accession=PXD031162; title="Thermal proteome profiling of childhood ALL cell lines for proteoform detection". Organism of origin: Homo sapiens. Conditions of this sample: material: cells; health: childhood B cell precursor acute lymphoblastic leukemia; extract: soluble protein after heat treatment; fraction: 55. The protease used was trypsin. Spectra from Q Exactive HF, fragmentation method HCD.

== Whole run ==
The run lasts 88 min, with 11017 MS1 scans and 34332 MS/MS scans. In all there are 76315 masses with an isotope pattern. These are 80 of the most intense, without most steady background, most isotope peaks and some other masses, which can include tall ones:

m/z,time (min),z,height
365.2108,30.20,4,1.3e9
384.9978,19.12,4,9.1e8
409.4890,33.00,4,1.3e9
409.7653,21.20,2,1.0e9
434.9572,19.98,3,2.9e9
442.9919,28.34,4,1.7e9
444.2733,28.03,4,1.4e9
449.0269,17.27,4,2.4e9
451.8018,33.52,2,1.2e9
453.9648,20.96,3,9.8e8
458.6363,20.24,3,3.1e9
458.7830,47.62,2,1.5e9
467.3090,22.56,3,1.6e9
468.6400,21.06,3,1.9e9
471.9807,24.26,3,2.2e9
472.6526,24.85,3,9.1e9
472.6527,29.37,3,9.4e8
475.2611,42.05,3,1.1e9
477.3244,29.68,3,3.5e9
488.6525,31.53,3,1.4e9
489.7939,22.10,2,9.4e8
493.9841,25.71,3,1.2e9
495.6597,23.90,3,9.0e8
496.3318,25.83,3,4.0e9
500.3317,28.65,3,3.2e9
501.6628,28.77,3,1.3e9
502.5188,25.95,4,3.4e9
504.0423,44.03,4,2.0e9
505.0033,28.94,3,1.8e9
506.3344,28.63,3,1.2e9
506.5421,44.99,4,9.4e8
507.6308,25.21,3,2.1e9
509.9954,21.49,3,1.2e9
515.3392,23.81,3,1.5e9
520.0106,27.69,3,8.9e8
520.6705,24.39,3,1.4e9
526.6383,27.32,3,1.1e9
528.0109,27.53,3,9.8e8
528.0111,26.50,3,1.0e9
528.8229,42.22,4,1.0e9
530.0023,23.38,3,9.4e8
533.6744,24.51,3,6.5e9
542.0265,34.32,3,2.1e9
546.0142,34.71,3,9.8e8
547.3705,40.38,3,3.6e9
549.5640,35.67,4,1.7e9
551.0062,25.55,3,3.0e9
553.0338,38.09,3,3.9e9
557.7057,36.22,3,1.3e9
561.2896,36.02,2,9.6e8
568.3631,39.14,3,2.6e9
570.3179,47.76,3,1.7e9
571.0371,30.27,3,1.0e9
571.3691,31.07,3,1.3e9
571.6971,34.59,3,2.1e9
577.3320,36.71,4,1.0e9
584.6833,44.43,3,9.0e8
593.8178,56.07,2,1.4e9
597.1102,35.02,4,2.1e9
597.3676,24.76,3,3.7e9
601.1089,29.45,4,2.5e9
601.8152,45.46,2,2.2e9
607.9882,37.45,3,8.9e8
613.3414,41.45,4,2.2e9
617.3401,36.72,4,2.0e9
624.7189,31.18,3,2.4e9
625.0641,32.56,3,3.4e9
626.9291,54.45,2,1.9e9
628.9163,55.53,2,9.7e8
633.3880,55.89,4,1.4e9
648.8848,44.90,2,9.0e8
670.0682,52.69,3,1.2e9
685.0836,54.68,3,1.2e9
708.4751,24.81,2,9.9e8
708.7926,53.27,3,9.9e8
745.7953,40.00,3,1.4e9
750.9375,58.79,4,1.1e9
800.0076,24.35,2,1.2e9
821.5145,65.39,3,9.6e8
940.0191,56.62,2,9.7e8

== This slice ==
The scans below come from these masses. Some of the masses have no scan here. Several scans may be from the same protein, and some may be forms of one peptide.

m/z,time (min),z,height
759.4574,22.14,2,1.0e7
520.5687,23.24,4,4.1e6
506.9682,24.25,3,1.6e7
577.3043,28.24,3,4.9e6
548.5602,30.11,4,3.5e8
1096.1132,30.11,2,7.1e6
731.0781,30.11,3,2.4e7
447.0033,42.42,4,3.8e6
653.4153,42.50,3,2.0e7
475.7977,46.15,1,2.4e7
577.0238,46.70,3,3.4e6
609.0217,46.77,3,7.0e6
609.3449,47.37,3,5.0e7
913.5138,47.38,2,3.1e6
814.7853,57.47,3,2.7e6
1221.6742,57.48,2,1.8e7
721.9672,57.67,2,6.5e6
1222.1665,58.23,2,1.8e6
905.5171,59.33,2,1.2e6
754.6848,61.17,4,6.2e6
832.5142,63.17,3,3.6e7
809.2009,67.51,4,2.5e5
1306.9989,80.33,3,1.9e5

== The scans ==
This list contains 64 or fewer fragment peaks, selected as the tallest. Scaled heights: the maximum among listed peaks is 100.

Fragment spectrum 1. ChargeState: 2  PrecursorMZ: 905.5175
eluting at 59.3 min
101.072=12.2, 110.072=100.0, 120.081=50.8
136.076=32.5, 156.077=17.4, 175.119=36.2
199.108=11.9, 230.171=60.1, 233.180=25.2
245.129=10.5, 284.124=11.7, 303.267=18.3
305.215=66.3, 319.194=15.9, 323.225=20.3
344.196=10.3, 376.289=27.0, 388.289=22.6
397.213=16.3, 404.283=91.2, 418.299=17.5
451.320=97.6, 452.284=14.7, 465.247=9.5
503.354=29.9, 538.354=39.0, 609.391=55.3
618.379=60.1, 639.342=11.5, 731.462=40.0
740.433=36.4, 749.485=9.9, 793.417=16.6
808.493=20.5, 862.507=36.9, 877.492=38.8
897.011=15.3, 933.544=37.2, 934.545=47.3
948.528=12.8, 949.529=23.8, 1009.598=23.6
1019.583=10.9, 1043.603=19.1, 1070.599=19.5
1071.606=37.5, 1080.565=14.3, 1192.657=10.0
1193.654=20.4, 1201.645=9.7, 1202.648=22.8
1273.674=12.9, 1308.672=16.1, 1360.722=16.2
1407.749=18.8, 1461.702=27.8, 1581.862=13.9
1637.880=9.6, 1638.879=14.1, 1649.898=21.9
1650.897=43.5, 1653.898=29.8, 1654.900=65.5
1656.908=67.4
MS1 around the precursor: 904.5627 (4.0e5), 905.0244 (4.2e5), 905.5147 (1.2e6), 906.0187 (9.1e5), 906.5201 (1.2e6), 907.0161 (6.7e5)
Annotated peaks: 451.320 y1 +K(+304.21) | 538.354 y2 +S | 609.391 y3 +A | 740.433 y4 +M | 877.492 y5 +H | 948.528 y6 +A | 1192.657 y8 +LM | 404.283 b1 +(+304.21)-V | 503.354 b2 +V | 618.379 b3 +D | 731.462 b4 +L | 862.507 b5 +M | 933.544 b6 +A | 1070.599 b7 +H | 1201.645 b8 +M | 376.289 a1 | 897.011 parent-NH3^2 | 110.072 immonium H | 305.215 tag ion
Proposed sequence: (+304.21)-VVDLMAHMASK(+304.21)
Assignment confidence: almost certain, 99%
From: Glyceraldehyde-3-phosphate dehydrogenase (GAPDH, P04406)

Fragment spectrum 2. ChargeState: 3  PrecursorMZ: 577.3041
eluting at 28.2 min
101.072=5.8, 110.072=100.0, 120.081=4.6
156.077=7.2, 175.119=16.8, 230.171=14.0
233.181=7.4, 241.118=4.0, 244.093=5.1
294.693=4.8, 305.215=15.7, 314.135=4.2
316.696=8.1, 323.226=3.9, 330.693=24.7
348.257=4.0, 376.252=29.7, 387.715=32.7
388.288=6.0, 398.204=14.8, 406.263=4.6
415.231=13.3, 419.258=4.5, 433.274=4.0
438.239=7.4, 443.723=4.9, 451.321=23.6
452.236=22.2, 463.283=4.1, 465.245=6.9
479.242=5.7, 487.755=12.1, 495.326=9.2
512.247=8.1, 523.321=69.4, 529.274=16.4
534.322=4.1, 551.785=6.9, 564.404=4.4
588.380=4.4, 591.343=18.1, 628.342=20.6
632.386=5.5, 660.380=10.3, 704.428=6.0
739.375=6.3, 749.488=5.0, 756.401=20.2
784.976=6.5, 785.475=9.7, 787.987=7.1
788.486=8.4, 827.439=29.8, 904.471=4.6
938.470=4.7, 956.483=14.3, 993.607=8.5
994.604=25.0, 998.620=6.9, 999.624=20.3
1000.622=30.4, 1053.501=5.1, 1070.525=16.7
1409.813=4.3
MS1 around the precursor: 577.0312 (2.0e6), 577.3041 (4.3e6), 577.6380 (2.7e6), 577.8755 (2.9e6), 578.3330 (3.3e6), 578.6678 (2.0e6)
Annotated peaks: 175.119 y1 +R | 415.231 y3 +PE(+14.02) | 529.274 y4 +N | 628.342 y5 +V | 756.401 y6 +Q | 827.439 y7 +A | 956.483 y8 +E | 1070.525 y9 +N | 376.252 b1 +(+304.21)-A | 523.321 b2 +F | 660.380 b3 +H | 330.693 b3^2 | 387.715 b4^2 +N | 452.236 b5^2 +E | 487.755 b6^2 +A | 551.785 b7^2 +Q | 398.204 y3-NH3 | 512.247 y4-NH3 | 739.375 y6-NH3 | 938.470 y8-H2O | 1053.501 y9-NH3 | 443.723 b5-NH3^2 | 479.242 b6-NH3^2 | 348.257 a1 | 495.326 a2 | 632.386 a3 | 241.118 PE(+14.02) internal | 244.093 NE internal | 101.072 immonium Q | 110.072 immonium H | 120.081 immonium F | 305.215 tag ion
Proposed sequence: (+304.21)-AFHNEAQVNPE(+14.02)R
Assignment confidence: highly likely, 90%
From: T-complex protein 1 subunit alpha (TCP1, P17987)

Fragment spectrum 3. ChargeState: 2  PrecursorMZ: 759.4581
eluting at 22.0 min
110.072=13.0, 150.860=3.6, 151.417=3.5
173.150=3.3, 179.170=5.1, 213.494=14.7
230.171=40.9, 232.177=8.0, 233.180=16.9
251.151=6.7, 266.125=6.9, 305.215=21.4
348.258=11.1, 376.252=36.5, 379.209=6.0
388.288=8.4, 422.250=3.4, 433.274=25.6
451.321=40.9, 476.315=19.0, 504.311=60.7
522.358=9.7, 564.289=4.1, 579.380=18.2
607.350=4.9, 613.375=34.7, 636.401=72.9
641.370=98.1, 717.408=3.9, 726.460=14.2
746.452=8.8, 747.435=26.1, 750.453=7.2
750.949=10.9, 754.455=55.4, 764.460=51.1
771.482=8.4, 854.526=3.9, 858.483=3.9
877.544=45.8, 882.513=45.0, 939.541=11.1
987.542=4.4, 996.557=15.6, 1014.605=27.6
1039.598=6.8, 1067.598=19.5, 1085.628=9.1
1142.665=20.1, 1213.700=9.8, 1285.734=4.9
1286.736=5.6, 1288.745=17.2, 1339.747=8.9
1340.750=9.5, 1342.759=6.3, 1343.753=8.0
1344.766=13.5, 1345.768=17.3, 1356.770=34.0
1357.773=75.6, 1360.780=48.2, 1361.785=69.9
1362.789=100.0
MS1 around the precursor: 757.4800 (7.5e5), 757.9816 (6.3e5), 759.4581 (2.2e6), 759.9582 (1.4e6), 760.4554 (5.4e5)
Annotated peaks: 451.321 y1 +K(+304.21) | 522.358 y2 +A | 579.380 y3 +G | 636.401 y4 +G | 764.460 y5 +Q | 877.544 y6 +L | 1014.605 y7 +H | 1142.665 y9 +GA | 376.252 b1 +(+304.21)-A | 433.274 b2 +G | 504.311 b3 +A | 641.370 b4 +H | 754.455 b5 +L | 882.513 b6 +Q | 939.541 b7 +G | 996.557 b8 +G | 1067.598 b9 +A | 747.435 y5-NH3 | 348.258 a1 | 476.315 a3 | 613.375 a4 | 726.460 a5 | 1039.598 a9 | 750.453 parent-H2O^2 | 750.949 parent-NH3^2 | 251.151 HL internal | 266.125 GAH internal | 379.209 HLQ internal | 110.072 immonium H | 305.215 tag ion
Proposed sequence: (+304.21)-AGAHLQGGAK(+304.21)
Assignment confidence: almost certain, 99%
From: Glyceraldehyde-3-phosphate dehydrogenase (GAPDH, P04406)

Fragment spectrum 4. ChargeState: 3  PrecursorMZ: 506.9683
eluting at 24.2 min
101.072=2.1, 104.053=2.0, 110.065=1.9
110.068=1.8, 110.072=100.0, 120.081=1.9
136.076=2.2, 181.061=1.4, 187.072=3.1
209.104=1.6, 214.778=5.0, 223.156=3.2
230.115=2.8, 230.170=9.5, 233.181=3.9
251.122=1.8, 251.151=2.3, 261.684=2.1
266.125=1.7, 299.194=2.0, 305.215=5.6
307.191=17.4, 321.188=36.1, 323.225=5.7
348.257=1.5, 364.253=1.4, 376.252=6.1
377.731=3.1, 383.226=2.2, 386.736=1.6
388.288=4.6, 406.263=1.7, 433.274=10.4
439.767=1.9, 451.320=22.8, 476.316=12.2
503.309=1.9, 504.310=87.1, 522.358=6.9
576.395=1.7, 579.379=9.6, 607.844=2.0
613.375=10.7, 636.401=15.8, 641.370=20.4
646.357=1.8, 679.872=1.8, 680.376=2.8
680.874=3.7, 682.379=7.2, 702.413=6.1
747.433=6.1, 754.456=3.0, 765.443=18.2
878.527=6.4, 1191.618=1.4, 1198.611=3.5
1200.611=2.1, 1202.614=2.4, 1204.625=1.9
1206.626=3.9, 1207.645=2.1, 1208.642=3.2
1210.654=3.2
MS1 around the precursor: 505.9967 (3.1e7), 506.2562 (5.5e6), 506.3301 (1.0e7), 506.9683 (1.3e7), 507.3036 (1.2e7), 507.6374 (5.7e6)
Relative to scan 3, the neutral mass is about 0.98 Da heavier. Shared peaks include that scan's b2, b3, b4, b5, y1, y2, y3 and y4. Shifted by that mass: that scan's y5 to 765.443, y6 to 878.527.
Annotated peaks: 451.320 y1 +K(+304.21) | 522.358 y2 +A | 261.684 y2^2 | 579.379 y3 +G | 636.401 y4 +G | 765.443 y5 +Q(+0.98) | 383.226 y5^2 | 878.527 y6 +L | 439.767 y6^2 | 376.252 b1 +(+304.21)-A | 433.274 b2 +G | 504.310 b3 +A | 641.370 b4 +H | 321.188 b4^2 | 754.456 b5 +L | 377.731 b5^2 | 348.257 a1 | 476.316 a3 | 613.375 a4 | 187.072 Q(+0.98)G internal | 209.104 AH internal | 223.156 HL-CO internal | 251.151 HL internal | 266.125 GAH internal | 110.072 immonium H | 305.215 tag ion
Proposed sequence: (+304.21)-AGAHLQ(+0.98)GGAK(+304.21)
Assignment confidence: almost certain, 99%
From: Glyceraldehyde-3-phosphate dehydrogenase (GAPDH, P04406)

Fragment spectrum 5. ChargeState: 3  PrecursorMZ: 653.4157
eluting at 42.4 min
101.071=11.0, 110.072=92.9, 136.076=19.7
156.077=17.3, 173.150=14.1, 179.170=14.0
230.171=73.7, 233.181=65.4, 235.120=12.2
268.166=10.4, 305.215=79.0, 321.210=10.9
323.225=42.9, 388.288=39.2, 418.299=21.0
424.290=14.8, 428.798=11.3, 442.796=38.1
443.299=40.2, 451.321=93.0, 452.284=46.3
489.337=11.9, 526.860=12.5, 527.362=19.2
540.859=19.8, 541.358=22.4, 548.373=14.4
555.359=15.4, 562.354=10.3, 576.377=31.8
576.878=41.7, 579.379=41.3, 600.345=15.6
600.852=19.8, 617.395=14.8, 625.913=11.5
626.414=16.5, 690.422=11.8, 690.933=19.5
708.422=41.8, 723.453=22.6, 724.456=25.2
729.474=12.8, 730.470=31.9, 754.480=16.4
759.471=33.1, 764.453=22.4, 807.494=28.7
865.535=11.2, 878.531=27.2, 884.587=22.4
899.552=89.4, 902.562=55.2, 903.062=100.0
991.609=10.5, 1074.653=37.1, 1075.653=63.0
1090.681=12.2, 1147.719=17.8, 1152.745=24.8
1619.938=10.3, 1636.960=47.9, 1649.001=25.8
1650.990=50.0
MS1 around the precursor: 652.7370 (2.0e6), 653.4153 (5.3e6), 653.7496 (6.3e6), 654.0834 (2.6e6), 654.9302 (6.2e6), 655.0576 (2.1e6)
Annotated peaks: 451.321 y1 +K(+304.21) | 579.379 y2 +Q | 708.422 y3 +E | 807.494 y4 +V | 878.531 y5 +A | 1074.653 y7 +PV | 452.284 b1 +(+304.21)-F | 884.587 b2 +K(+304.21) | 442.796 b2^2 | 540.859 b4^2 +PV | 576.377 b5^2 +A | 625.913 b6^2 +V | 562.354 y2-NH3 | 617.395 b6-NH3^2 | 424.290 a1 | 268.166 PVA internal | 101.071 immonium Q | 305.215 tag ion | 443.299 b2^2 M+1 | 541.358 b4^2 M+1 | 576.878 b5^2 M+1 | 626.414 b6^2 M+1
Proposed sequence: (+304.21)-FK(+304.21)PVAVEQK(+304.21)
Assignment confidence: almost certain, 99%
From: Spindle and kinetochore-associated protein 2 (SKA2, Q8WVK7)

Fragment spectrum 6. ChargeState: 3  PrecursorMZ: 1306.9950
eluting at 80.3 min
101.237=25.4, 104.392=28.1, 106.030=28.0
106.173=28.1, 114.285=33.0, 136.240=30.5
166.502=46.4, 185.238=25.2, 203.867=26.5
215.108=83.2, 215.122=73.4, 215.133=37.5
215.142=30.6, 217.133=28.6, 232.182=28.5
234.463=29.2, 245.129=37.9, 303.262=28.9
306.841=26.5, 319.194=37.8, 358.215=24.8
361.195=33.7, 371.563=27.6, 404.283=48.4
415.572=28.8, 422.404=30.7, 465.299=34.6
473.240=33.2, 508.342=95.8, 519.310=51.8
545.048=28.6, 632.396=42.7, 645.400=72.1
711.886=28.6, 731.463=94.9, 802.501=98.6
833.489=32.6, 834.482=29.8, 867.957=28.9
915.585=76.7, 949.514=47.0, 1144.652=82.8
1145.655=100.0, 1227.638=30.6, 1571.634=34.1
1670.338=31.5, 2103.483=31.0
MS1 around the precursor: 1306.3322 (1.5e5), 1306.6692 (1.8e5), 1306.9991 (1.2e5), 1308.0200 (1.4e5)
Annotated peaks: 508.342 y2 +GK(+304.21) | 645.400 y3 +H | 404.283 b1 +(+304.21)-V | 519.310 b2 +D | 632.396 b3 +I | 731.463 b4 +V | 802.501 b5 +A | 915.585 b6 +I | 1144.652 b8 +ND | 358.215 PFI internal | 473.240 DPFI internal | 1145.655 b8 M+1
Proposed sequence: (+304.21)-VDIVAINDPFIDLN(+0.98)YMVYMFQYDSTHGK(+304.21) isolated at M+1
Assignment confidence: about even, 60%
Runners-up: (+304.21)-VDIVAINDPFIDLNYMVYMFQ(+0.98)YDSTHGK(+304.21) isolated at M+1 - less likely, 15%; (+304.21)-VDIVAIN(+0.98)DPFIDLNYMVYMFQYDSTHGK(+304.21) isolated at M+1 - less likely, 10%; (+304.21)-VDIVAINDPFIDLNYMVYMFQYDSTHGK(+304.21) isolated at M+2 - less likely, 5%
Either deamidation, or the instrument picked a heavier isotope.
From: Glyceraldehyde-3-phosphate dehydrogenase (GAPDH, P04406)

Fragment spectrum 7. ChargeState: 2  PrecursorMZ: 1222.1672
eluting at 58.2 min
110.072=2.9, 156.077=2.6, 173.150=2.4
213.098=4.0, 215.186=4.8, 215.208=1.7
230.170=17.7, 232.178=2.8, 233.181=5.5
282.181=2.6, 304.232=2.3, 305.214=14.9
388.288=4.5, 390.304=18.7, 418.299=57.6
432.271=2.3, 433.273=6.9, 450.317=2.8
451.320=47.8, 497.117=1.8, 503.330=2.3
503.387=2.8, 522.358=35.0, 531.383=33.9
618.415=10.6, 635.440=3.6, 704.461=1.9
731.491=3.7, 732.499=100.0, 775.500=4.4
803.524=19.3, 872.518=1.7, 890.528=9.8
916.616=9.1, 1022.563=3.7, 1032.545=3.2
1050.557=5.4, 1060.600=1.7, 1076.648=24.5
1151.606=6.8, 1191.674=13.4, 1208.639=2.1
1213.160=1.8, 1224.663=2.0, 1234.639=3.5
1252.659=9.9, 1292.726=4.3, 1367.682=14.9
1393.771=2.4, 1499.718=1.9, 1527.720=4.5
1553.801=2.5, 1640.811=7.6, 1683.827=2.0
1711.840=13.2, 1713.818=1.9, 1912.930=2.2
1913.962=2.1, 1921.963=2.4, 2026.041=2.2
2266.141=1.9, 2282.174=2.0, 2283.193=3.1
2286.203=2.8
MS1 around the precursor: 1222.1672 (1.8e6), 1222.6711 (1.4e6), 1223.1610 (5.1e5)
Annotated peaks: 451.320 y1 +K(+304.21) | 522.358 y2 +A | 635.440 y3 +L | 732.499 y4 +P | 803.524 y5 +A | 916.616 y6 +L | 1076.648 y7 +C(+57.02) | 1191.674 y8 +N(+0.98) | 1292.726 y9 +T | 1393.771 y10 +T | 1553.801 y11 +C(+57.02) | 1912.930 y15 | 2026.041 y16 +I | 418.299 b1 +(+304.21)-I | 531.383 b2 +I | 618.415 b3 +S | 890.528 b6 +NAS | 1050.557 b7 +C(+57.02) | 1151.606 b8 +T | 1252.659 b9 +T | 1367.682 b10 +N(+0.98) | 1527.720 b11 +C(+57.02) | 1640.811 b12 +L | 1711.840 b13 +A | 1921.963 b15 +PL | 872.518 b6-H2O | 1032.545 b7-H2O | 1234.639 b9-H2O | 390.304 a1 | 503.387 a2 | 1022.563 a7 | 1224.663 a9 | 1499.718 a11 | 1213.160 parent-H2O^2 | 282.181 LAP internal | 305.214 tag ion
Proposed sequence: (+304.21)-IISNASC(+57.02)TTN(+0.98)C(+57.02)LAPLAK(+304.21)
Assignment confidence: almost certain, 99%
From: Glyceraldehyde-3-phosphate dehydrogenase (GAPDH, P04406)

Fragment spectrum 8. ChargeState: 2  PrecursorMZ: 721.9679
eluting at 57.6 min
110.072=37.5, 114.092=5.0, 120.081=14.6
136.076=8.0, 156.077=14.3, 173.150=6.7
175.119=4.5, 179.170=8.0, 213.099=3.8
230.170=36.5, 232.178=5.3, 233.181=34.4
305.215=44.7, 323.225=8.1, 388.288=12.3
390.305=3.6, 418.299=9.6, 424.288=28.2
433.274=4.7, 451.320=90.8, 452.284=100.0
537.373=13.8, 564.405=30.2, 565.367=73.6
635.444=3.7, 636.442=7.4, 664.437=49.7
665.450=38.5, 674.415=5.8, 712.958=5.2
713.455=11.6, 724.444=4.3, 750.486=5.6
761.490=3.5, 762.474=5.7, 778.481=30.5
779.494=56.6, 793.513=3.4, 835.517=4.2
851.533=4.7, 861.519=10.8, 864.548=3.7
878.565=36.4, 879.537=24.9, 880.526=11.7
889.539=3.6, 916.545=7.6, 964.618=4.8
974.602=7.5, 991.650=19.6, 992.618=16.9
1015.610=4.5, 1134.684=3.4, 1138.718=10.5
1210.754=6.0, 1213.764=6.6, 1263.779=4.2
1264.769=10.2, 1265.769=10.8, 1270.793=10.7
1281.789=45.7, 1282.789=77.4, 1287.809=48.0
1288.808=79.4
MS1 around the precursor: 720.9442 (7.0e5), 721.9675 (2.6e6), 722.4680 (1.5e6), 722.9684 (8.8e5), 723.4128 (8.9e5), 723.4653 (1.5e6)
Annotated peaks: 451.320 y1 +K(+304.21) | 564.405 y2 +L | 665.450 y3 +T | 779.494 y4 +N | 878.565 y5 +V | 991.650 y6 +I | 452.284 b1 +(+304.21)-F | 565.367 b2 +I | 664.437 b3 +V | 778.481 b4 +N | 992.618 b6 +TL | 761.490 y4-H2O | 762.474 y4-NH3 | 861.519 b5-H2O | 974.602 b6-H2O | 424.288 a1 | 537.373 a2 | 636.442 a3 | 750.486 a4 | 964.618 a6 | 712.958 parent-H2O^2 | 713.455 parent-NH3^2 | 120.081 immonium F | 305.215 tag ion
Proposed sequence: (+304.21)-FIVNTLK(+304.21)
Assignment confidence: highly likely, 85%
Runners-up: (+304.21)-FLVNTLK(+304.21) - less likely, 15%
These differ only by I and L, which have the same mass.
From: Replication protein A 70 kDa DNA-binding subunit (RPA1, P27694) (or a close relative)

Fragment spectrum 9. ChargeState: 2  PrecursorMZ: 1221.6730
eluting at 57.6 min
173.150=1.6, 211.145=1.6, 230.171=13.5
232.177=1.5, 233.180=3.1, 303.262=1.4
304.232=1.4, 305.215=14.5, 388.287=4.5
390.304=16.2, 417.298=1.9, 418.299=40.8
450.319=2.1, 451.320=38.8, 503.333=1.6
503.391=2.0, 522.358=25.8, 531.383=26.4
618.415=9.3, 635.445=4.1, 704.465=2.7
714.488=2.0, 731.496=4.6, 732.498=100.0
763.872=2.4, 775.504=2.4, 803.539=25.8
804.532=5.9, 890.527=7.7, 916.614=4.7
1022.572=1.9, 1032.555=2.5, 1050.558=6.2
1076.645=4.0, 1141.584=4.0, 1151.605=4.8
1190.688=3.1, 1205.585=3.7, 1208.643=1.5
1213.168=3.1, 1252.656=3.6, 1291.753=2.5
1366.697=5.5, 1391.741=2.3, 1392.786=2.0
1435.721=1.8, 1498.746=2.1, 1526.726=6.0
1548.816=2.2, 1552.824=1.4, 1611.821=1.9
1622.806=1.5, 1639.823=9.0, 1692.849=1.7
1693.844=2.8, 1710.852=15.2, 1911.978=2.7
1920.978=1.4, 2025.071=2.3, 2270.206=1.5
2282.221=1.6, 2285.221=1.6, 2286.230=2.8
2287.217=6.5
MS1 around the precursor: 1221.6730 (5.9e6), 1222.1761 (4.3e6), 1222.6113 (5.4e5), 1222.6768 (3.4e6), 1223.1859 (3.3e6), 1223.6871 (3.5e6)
Against scan 7, this peptide measures about 0.99 Da lighter. The peaks in common include scan 7's b9, y1, y2, y3, y4, y5, y6 and y7. Shifted by that mass: scan 7's b10 to 1366.697, b11 to 1526.726, b12 to 1639.823, b13 to 1710.852, b15 to 1920.978.
Annotated peaks: 451.320 y1 +K(+304.21) | 522.358 y2 +A | 635.445 y3 +L | 732.498 y4 +P | 803.539 y5 +A | 916.614 y6 +L | 1076.645 y7 +C(+57.02) | 1190.688 y8 +N | 1392.786 y10 +TT | 1552.824 y11 +C(+57.02) | 1911.978 y15 | 418.299 b1 +(+304.21)-I | 531.383 b2 +I | 618.415 b3 +S | 890.527 b6 +NAS | 1050.558 b7 +C(+57.02) | 1151.605 b8 +T | 1252.656 b9 +T | 1366.697 b10 +N | 1526.726 b11 +C(+57.02) | 1639.823 b12 +L | 1710.852 b13 +A | 1920.978 b15 +PL | 714.488 y4-H2O | 1032.555 b7-H2O | 1692.849 b13-H2O | 390.304 a1 | 503.391 a2 | 1611.821 a12 | 1213.168 parent-NH3^2 | 211.145 PL internal | 305.215 tag ion | 1693.844 b13-H2O M+1
Proposed sequence: (+304.21)-IISNASC(+57.02)TTNC(+57.02)LAPLAK(+304.21)
Assignment confidence: almost certain, 99%
From: Glyceraldehyde-3-phosphate dehydrogenase (GAPDH, P04406)

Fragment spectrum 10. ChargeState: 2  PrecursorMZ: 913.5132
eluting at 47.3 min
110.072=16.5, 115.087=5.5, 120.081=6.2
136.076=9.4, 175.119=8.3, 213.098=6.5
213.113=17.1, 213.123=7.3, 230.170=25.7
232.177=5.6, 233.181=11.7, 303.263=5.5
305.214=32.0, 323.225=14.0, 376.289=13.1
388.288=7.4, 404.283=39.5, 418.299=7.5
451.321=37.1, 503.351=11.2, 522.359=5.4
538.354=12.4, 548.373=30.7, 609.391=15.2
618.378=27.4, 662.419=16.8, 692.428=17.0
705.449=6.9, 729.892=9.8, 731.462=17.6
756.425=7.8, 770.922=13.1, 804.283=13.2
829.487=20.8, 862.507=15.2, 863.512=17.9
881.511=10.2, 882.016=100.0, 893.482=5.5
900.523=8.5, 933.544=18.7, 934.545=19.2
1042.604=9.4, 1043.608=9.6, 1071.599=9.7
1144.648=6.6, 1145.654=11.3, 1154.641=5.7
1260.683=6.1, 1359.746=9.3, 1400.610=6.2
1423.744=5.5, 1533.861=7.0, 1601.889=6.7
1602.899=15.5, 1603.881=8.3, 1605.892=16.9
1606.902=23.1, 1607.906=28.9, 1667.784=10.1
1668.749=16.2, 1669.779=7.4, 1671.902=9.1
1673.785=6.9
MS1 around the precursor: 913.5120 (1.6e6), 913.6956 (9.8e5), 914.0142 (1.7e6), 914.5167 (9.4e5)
Relative to scan 1, the neutral mass is about 15.99 Da heavier. Shared peaks include scan 1's b2, b3, b4, b5, b6, y1, y2 and y3. Shifted by that mass: that scan's y4 to 756.425, y5 to 893.482.
Annotated peaks: 451.321 y1 +K(+304.21) | 538.354 y2 +S | 609.391 y3 +A | 756.425 y4 +M(+15.99) | 893.482 y5 +H | 404.283 b1 +(+304.21)-V | 503.351 b2 +V | 618.378 b3 +D | 731.462 b4 +L | 862.507 b5 +M | 933.544 b6 +A | 692.428 y4-CH4SO | 829.487 y5-CH4SO | 900.523 y6-CH4SO | 1144.648 y8-CH4SO | 376.289 a1 | 881.511 parent-CH4SO^2 | 110.072 immonium H | 305.214 tag ion | 934.545 b6 M+1
Proposed sequence: (+304.21)-VVDLMAHM(+15.99)ASK(+304.21)
Assignment confidence: almost certain, 99%
From: Glyceraldehyde-3-phosphate dehydrogenase (GAPDH, P04406)

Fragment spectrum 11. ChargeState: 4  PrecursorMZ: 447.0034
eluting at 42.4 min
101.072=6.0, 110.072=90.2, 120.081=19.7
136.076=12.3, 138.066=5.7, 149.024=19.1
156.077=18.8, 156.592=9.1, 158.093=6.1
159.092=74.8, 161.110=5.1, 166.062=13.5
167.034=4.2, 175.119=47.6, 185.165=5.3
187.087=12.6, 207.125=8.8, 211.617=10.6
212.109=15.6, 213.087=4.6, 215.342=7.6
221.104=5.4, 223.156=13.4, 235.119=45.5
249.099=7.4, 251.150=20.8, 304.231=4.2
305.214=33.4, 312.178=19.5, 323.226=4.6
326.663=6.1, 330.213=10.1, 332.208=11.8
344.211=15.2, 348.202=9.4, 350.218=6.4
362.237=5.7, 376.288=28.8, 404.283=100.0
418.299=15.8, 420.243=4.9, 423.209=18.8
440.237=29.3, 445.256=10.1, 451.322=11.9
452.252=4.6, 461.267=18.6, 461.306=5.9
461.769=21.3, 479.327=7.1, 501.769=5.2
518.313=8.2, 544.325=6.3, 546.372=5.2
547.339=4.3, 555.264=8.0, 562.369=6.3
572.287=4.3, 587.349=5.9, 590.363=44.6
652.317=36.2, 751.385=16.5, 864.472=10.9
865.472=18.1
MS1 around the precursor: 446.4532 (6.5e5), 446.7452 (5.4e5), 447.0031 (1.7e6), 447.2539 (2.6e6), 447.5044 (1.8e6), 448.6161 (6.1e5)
Annotated peaks: 175.119 y1 +R | 312.178 y2 +H | 156.592 y2^2 | 440.237 y3 +Q | 555.264 y4 +D | 652.317 y5 +P | 326.663 y5^2 | 751.385 y6 +V | 864.472 y7 +L | 404.283 b1 +(+304.21)-V | 590.363 b2 +W | 461.267 b5^2 +PPH | 158.093 y1-NH3 | 423.209 y3-NH3 | 212.109 y3-NH3^2 | 376.288 a1 | 562.369 a2 | 207.125 PH-CO internal | 213.087 PD internal | 223.156 HL-CO internal | 235.119 PH internal | 251.150 HL internal | 348.202 PHL internal | 350.218 HLV internal | 445.256 PPHL internal | 544.325 PPHLV internal | 101.072 immonium Q | 110.072 immonium H | 159.092 immonium W | 305.214 tag ion | 461.769 b5^2 M+1
Proposed sequence: (+304.21)-VWPPHLVPDQHR
Assignment confidence: almost certain, 99%
From: Isoform 4 of Serine/threonine-protein kinase SIK3 (SIK3, Q9Y2K2-8)

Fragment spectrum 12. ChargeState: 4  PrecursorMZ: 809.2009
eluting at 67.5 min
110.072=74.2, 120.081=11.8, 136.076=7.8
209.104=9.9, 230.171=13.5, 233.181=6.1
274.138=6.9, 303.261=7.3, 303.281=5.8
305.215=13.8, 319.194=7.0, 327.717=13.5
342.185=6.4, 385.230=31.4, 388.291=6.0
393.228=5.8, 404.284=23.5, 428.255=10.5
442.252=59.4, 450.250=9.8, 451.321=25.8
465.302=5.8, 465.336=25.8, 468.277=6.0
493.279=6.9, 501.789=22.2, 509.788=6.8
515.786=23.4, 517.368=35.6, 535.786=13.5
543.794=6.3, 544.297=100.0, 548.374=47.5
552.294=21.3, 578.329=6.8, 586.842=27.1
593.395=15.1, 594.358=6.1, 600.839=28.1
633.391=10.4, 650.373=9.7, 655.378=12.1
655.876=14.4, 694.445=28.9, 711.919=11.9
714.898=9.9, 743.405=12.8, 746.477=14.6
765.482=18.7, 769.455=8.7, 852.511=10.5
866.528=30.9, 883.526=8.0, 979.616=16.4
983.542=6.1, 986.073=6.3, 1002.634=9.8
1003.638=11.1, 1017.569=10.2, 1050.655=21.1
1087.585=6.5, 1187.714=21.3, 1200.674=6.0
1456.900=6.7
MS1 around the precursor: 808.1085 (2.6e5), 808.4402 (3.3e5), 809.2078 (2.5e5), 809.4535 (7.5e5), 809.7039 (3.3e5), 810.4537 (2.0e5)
Annotated peaks: -
Proposed sequence: no reliable match

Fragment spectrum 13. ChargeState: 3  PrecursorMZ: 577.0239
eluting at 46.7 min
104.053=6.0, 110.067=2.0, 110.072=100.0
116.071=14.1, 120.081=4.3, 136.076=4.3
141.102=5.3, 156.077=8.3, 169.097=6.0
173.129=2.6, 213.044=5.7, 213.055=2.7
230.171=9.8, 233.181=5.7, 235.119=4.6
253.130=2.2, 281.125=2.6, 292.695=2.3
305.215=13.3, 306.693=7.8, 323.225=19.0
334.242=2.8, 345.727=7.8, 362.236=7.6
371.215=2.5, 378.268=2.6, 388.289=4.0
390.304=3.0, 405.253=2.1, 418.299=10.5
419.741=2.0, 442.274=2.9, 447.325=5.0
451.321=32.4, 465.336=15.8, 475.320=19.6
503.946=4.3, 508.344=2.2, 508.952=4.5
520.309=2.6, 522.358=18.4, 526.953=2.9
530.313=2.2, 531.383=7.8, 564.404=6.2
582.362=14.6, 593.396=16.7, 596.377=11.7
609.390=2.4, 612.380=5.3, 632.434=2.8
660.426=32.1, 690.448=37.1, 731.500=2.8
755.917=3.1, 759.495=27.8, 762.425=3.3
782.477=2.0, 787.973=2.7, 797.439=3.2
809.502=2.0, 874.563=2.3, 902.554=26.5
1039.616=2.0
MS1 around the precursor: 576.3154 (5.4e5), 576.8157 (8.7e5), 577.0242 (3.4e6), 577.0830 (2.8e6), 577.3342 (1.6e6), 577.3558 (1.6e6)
Annotated peaks: 451.321 y1 +K(+304.21) | 522.358 y2 +A | 593.396 y3 +A | 690.448 y4 +P | 345.727 y4^2 | 418.299 b1 +(+304.21)-L | 531.383 b2 +L | 660.426 b3 +E | 759.495 b4 +V | 902.554 b5 +E(+14.02) | 1039.616 b6 +H | 520.309 b6^2 | 390.304 a1 | 632.434 a3 | 731.500 a4 | 874.563 a5 | 141.102 PA-CO internal | 169.097 PA internal | 235.119 HP internal | 253.130 E(+14.02)H-CO internal | 281.125 E(+14.02)H internal | 110.072 immonium H | 305.215 tag ion
Proposed sequence: (+304.21)-LLEVE(+14.02)HPAAK(+304.21)
Assignment confidence: highly likely, 90%
From: T-complex protein 1 subunit alpha (TCP1, P17987)

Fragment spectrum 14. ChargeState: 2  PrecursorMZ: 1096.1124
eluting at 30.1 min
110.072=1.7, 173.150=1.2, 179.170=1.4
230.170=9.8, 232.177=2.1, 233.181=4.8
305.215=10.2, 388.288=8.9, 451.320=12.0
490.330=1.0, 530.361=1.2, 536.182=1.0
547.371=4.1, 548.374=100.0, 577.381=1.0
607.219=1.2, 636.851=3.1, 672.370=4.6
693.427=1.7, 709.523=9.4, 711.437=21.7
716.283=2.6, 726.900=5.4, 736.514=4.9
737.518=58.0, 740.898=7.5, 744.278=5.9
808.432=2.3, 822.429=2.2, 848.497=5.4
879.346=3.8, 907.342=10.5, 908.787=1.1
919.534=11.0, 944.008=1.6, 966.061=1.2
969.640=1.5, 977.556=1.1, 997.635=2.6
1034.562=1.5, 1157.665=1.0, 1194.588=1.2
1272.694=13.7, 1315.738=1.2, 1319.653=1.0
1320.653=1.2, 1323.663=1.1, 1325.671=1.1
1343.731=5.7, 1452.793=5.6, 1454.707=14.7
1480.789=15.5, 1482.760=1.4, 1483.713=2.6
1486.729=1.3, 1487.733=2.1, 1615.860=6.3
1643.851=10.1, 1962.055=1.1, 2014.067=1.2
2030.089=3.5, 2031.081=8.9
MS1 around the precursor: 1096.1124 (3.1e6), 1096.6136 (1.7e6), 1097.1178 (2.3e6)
Annotated peaks: 451.320 y1 +K(+304.21) | 548.374 y2 +P | 711.437 y3 +Y | 848.497 y4 +H | 919.534 y5 +A | 1034.562 y6 +N(+0.98) | 1194.588 y7 +C(+57.02) | 1454.707 y9 +PY | 737.518 b1 +(+304.21)-K(+304.21) | 997.635 b3 +PY | 1157.665 b4 +C(+57.02) | 1272.694 b5 +N(+0.98) | 636.851 b5^2 | 1343.731 b6 +A | 672.370 b6^2 | 1480.789 b7 +H | 740.898 b7^2 | 1643.851 b8 +Y | 822.429 b8^2 | 530.361 y2-H2O | 693.427 y3-H2O | 709.523 a1 | 969.640 a3 | 1315.738 a6 | 1452.793 a7 | 1615.860 a8 | 536.182 PYC(+57.02)N(+0.98) internal | 607.219 PYC(+57.02)N(+0.98)A internal | 744.278 PYC(+57.02)N(+0.98)AH internal | 110.072 immonium H | 305.215 tag ion
Proposed sequence: (+304.21)-K(+304.21)PYC(+57.02)N(+0.98)AHYPK(+304.21)
Assignment confidence: almost certain, 99%
From: LIM and SH3 domain protein 1 (LASP1, Q14847) (or a close relative)

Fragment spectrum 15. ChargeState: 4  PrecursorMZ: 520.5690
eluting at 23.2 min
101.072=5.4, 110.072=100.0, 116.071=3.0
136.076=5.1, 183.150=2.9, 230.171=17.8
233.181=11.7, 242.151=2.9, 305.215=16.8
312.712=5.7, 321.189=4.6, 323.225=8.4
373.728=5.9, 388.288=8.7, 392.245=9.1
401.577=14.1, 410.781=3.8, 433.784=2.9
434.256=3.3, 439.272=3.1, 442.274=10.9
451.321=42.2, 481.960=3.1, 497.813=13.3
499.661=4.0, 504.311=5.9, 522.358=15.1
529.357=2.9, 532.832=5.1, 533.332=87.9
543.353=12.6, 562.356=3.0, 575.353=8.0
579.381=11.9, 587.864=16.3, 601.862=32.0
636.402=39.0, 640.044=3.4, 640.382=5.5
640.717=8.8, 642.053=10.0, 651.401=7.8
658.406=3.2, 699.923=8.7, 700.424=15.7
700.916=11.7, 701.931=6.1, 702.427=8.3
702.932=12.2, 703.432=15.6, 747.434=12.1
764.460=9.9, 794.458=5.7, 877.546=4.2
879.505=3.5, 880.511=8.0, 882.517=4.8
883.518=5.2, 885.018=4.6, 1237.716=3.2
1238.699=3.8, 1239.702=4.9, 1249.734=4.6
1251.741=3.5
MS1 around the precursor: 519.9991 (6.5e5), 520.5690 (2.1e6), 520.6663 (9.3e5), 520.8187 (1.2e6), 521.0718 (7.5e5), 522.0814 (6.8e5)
Compared with scan 3, this peptide measures about 561.35 Da heavier. Recurring here: that scan's y1, y2, y3, y4, y5 and y6.
Annotated peaks: 451.321 y1 +K(+304.21) | 522.358 y2 +A | 579.381 y3 +G | 636.402 y4 +G | 764.460 y5 +Q | 877.546 y6 +L | 439.272 y6^2 | 434.256 b1 +(+304.21)-E | 433.784 b2^2 +K(+304.21) | 497.813 b4^2 +AG | 533.332 b5^2 +A | 601.862 b6^2 +H | 401.577 b6^3 | 658.406 b7^2 +L | 481.960 b8^3 +Q | 562.356 y3-NH3 | 747.434 y5-NH3 | 242.151 LQ internal | 101.072 immonium Q | 110.072 immonium H | 305.215 tag ion
Proposed sequence: (+304.21)-EK(+304.21)AGAHLQGGAK(+304.21)
Assignment confidence: almost certain, 99%
From: Glyceraldehyde-3-phosphate dehydrogenase (GAPDH, P04406)

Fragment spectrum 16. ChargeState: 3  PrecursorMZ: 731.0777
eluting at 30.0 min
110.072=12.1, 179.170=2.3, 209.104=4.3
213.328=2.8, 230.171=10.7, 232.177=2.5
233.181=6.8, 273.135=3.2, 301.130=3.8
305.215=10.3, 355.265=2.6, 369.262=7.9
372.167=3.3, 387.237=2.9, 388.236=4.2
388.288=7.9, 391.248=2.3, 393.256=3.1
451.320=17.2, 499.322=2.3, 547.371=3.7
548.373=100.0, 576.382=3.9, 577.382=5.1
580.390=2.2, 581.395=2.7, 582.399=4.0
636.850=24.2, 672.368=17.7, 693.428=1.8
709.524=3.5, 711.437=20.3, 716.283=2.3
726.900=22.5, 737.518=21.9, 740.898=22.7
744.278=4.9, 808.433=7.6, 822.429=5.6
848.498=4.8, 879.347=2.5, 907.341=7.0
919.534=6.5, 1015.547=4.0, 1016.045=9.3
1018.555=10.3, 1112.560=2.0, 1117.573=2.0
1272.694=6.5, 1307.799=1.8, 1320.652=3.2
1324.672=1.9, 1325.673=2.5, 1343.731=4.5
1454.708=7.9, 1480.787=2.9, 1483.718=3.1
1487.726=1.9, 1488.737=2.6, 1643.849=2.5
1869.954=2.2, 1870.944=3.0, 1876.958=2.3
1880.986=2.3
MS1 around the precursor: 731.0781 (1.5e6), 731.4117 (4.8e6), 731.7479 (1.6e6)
Same neutral mass as scan 14, in a different charge state and at about the same time. The peaks in common include scan 14's b8, b8^2, y1, y2, y3, y4, y5 and y9.
Annotated peaks: 451.320 y1 +K(+304.21) | 548.373 y2 +P | 711.437 y3 +Y | 848.498 y4 +H | 919.534 y5 +A | 1454.708 y9 | 737.518 b1 +(+304.21)-K(+304.21) | 369.262 b1^2 | 499.322 b3^2 +PY | 1272.694 b5 +C(+57.02)N(+0.98) | 636.850 b5^2 | 1343.731 b6 +A | 672.368 b6^2 | 1480.787 b7 +H | 740.898 b7^2 | 1643.849 b8 +Y | 822.429 b8^2 | 693.428 y3-H2O | 709.524 a1 | 209.104 AH internal | 273.135 HY-CO internal | 301.130 HY internal | 372.167 AHY internal | 744.278 PYC(+57.02)N(+0.98)AH internal | 110.072 immonium H | 305.215 tag ion
Proposed sequence: (+304.21)-K(+304.21)PYC(+57.02)N(+0.98)AHYPK(+304.21)
Assignment confidence: almost certain, 99%
From: LIM and SH3 domain protein 1 (LASP1, Q14847) (or a close relative)

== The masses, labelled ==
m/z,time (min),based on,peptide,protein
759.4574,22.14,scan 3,(+304.21)-AGAHLQGGAK(+304.21),GAPDH
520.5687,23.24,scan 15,(+304.21)-EK(+304.21)AGAHLQGGAK(+304.21),GAPDH
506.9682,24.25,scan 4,(+304.21)-AGAHLQ(+0.98)GGAK(+304.21),GAPDH
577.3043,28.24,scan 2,(+304.21)-AFHNEAQVNPE(+14.02)R,TCP1
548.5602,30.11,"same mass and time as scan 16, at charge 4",(+304.21)-K(+304.21)PYC(+57.02)N(+0.98)AHYPK(+304.21),LASP1 (or a close relative)
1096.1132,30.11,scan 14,(+304.21)-K(+304.21)PYC(+57.02)N(+0.98)AHYPK(+304.21),LASP1 (or a close relative)
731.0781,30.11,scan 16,(+304.21)-K(+304.21)PYC(+57.02)N(+0.98)AHYPK(+304.21),LASP1 (or a close relative)
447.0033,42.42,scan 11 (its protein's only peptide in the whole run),(+304.21)-VWPPHLVPDQHR,SIK3 (rests on one peptide)
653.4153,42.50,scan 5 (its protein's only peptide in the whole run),(+304.21)-FK(+304.21)PVAVEQK(+304.21),SKA2 (rests on one peptide)
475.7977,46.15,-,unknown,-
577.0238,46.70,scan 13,(+304.21)-LLEVE(+14.02)HPAAK(+304.21),TCP1
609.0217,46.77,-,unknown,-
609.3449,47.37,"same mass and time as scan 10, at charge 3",(+304.21)-VVDLMAHM(+15.99)ASK(+304.21),GAPDH
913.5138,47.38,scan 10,(+304.21)-VVDLMAHM(+15.99)ASK(+304.21),GAPDH
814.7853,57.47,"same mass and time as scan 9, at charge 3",(+304.21)-IISNASC(+57.02)TTNC(+57.02)LAPLAK(+304.21),GAPDH
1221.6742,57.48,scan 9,(+304.21)-IISNASC(+57.02)TTNC(+57.02)LAPLAK(+304.21),GAPDH
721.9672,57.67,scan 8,(+304.21)-FIVNTLK(+304.21),RPA1 (or a close relative)
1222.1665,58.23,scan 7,(+304.21)-IISNASC(+57.02)TTN(+0.98)C(+57.02)LAPLAK(+304.21),GAPDH
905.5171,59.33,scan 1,(+304.21)-VVDLMAHMASK(+304.21),GAPDH
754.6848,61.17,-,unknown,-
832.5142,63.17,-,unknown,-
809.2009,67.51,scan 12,unknown,-
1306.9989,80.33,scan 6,(+304.21)-VDIVAINDPFIDLN(+0.98)YMVYMFQYDSTHGK(+304.21) isolated at M+1 (uncertain),GAPDH

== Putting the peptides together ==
- Scans 1, 3, 4, 6, 7, 9, 10 and 15: 5 peptides of Glyceraldehyde-3-phosphate dehydrogenase (GAPDH, P04406). These scans cover residues 28-55, 106-117, 146-162 and 324-334 of its 335 residues.
- Scans 2 and 13: 2 peptides of T-complex protein 1 subunit alpha (TCP1, P17987). These scans cover residues 64-73 and 469-480 of its 556 residues.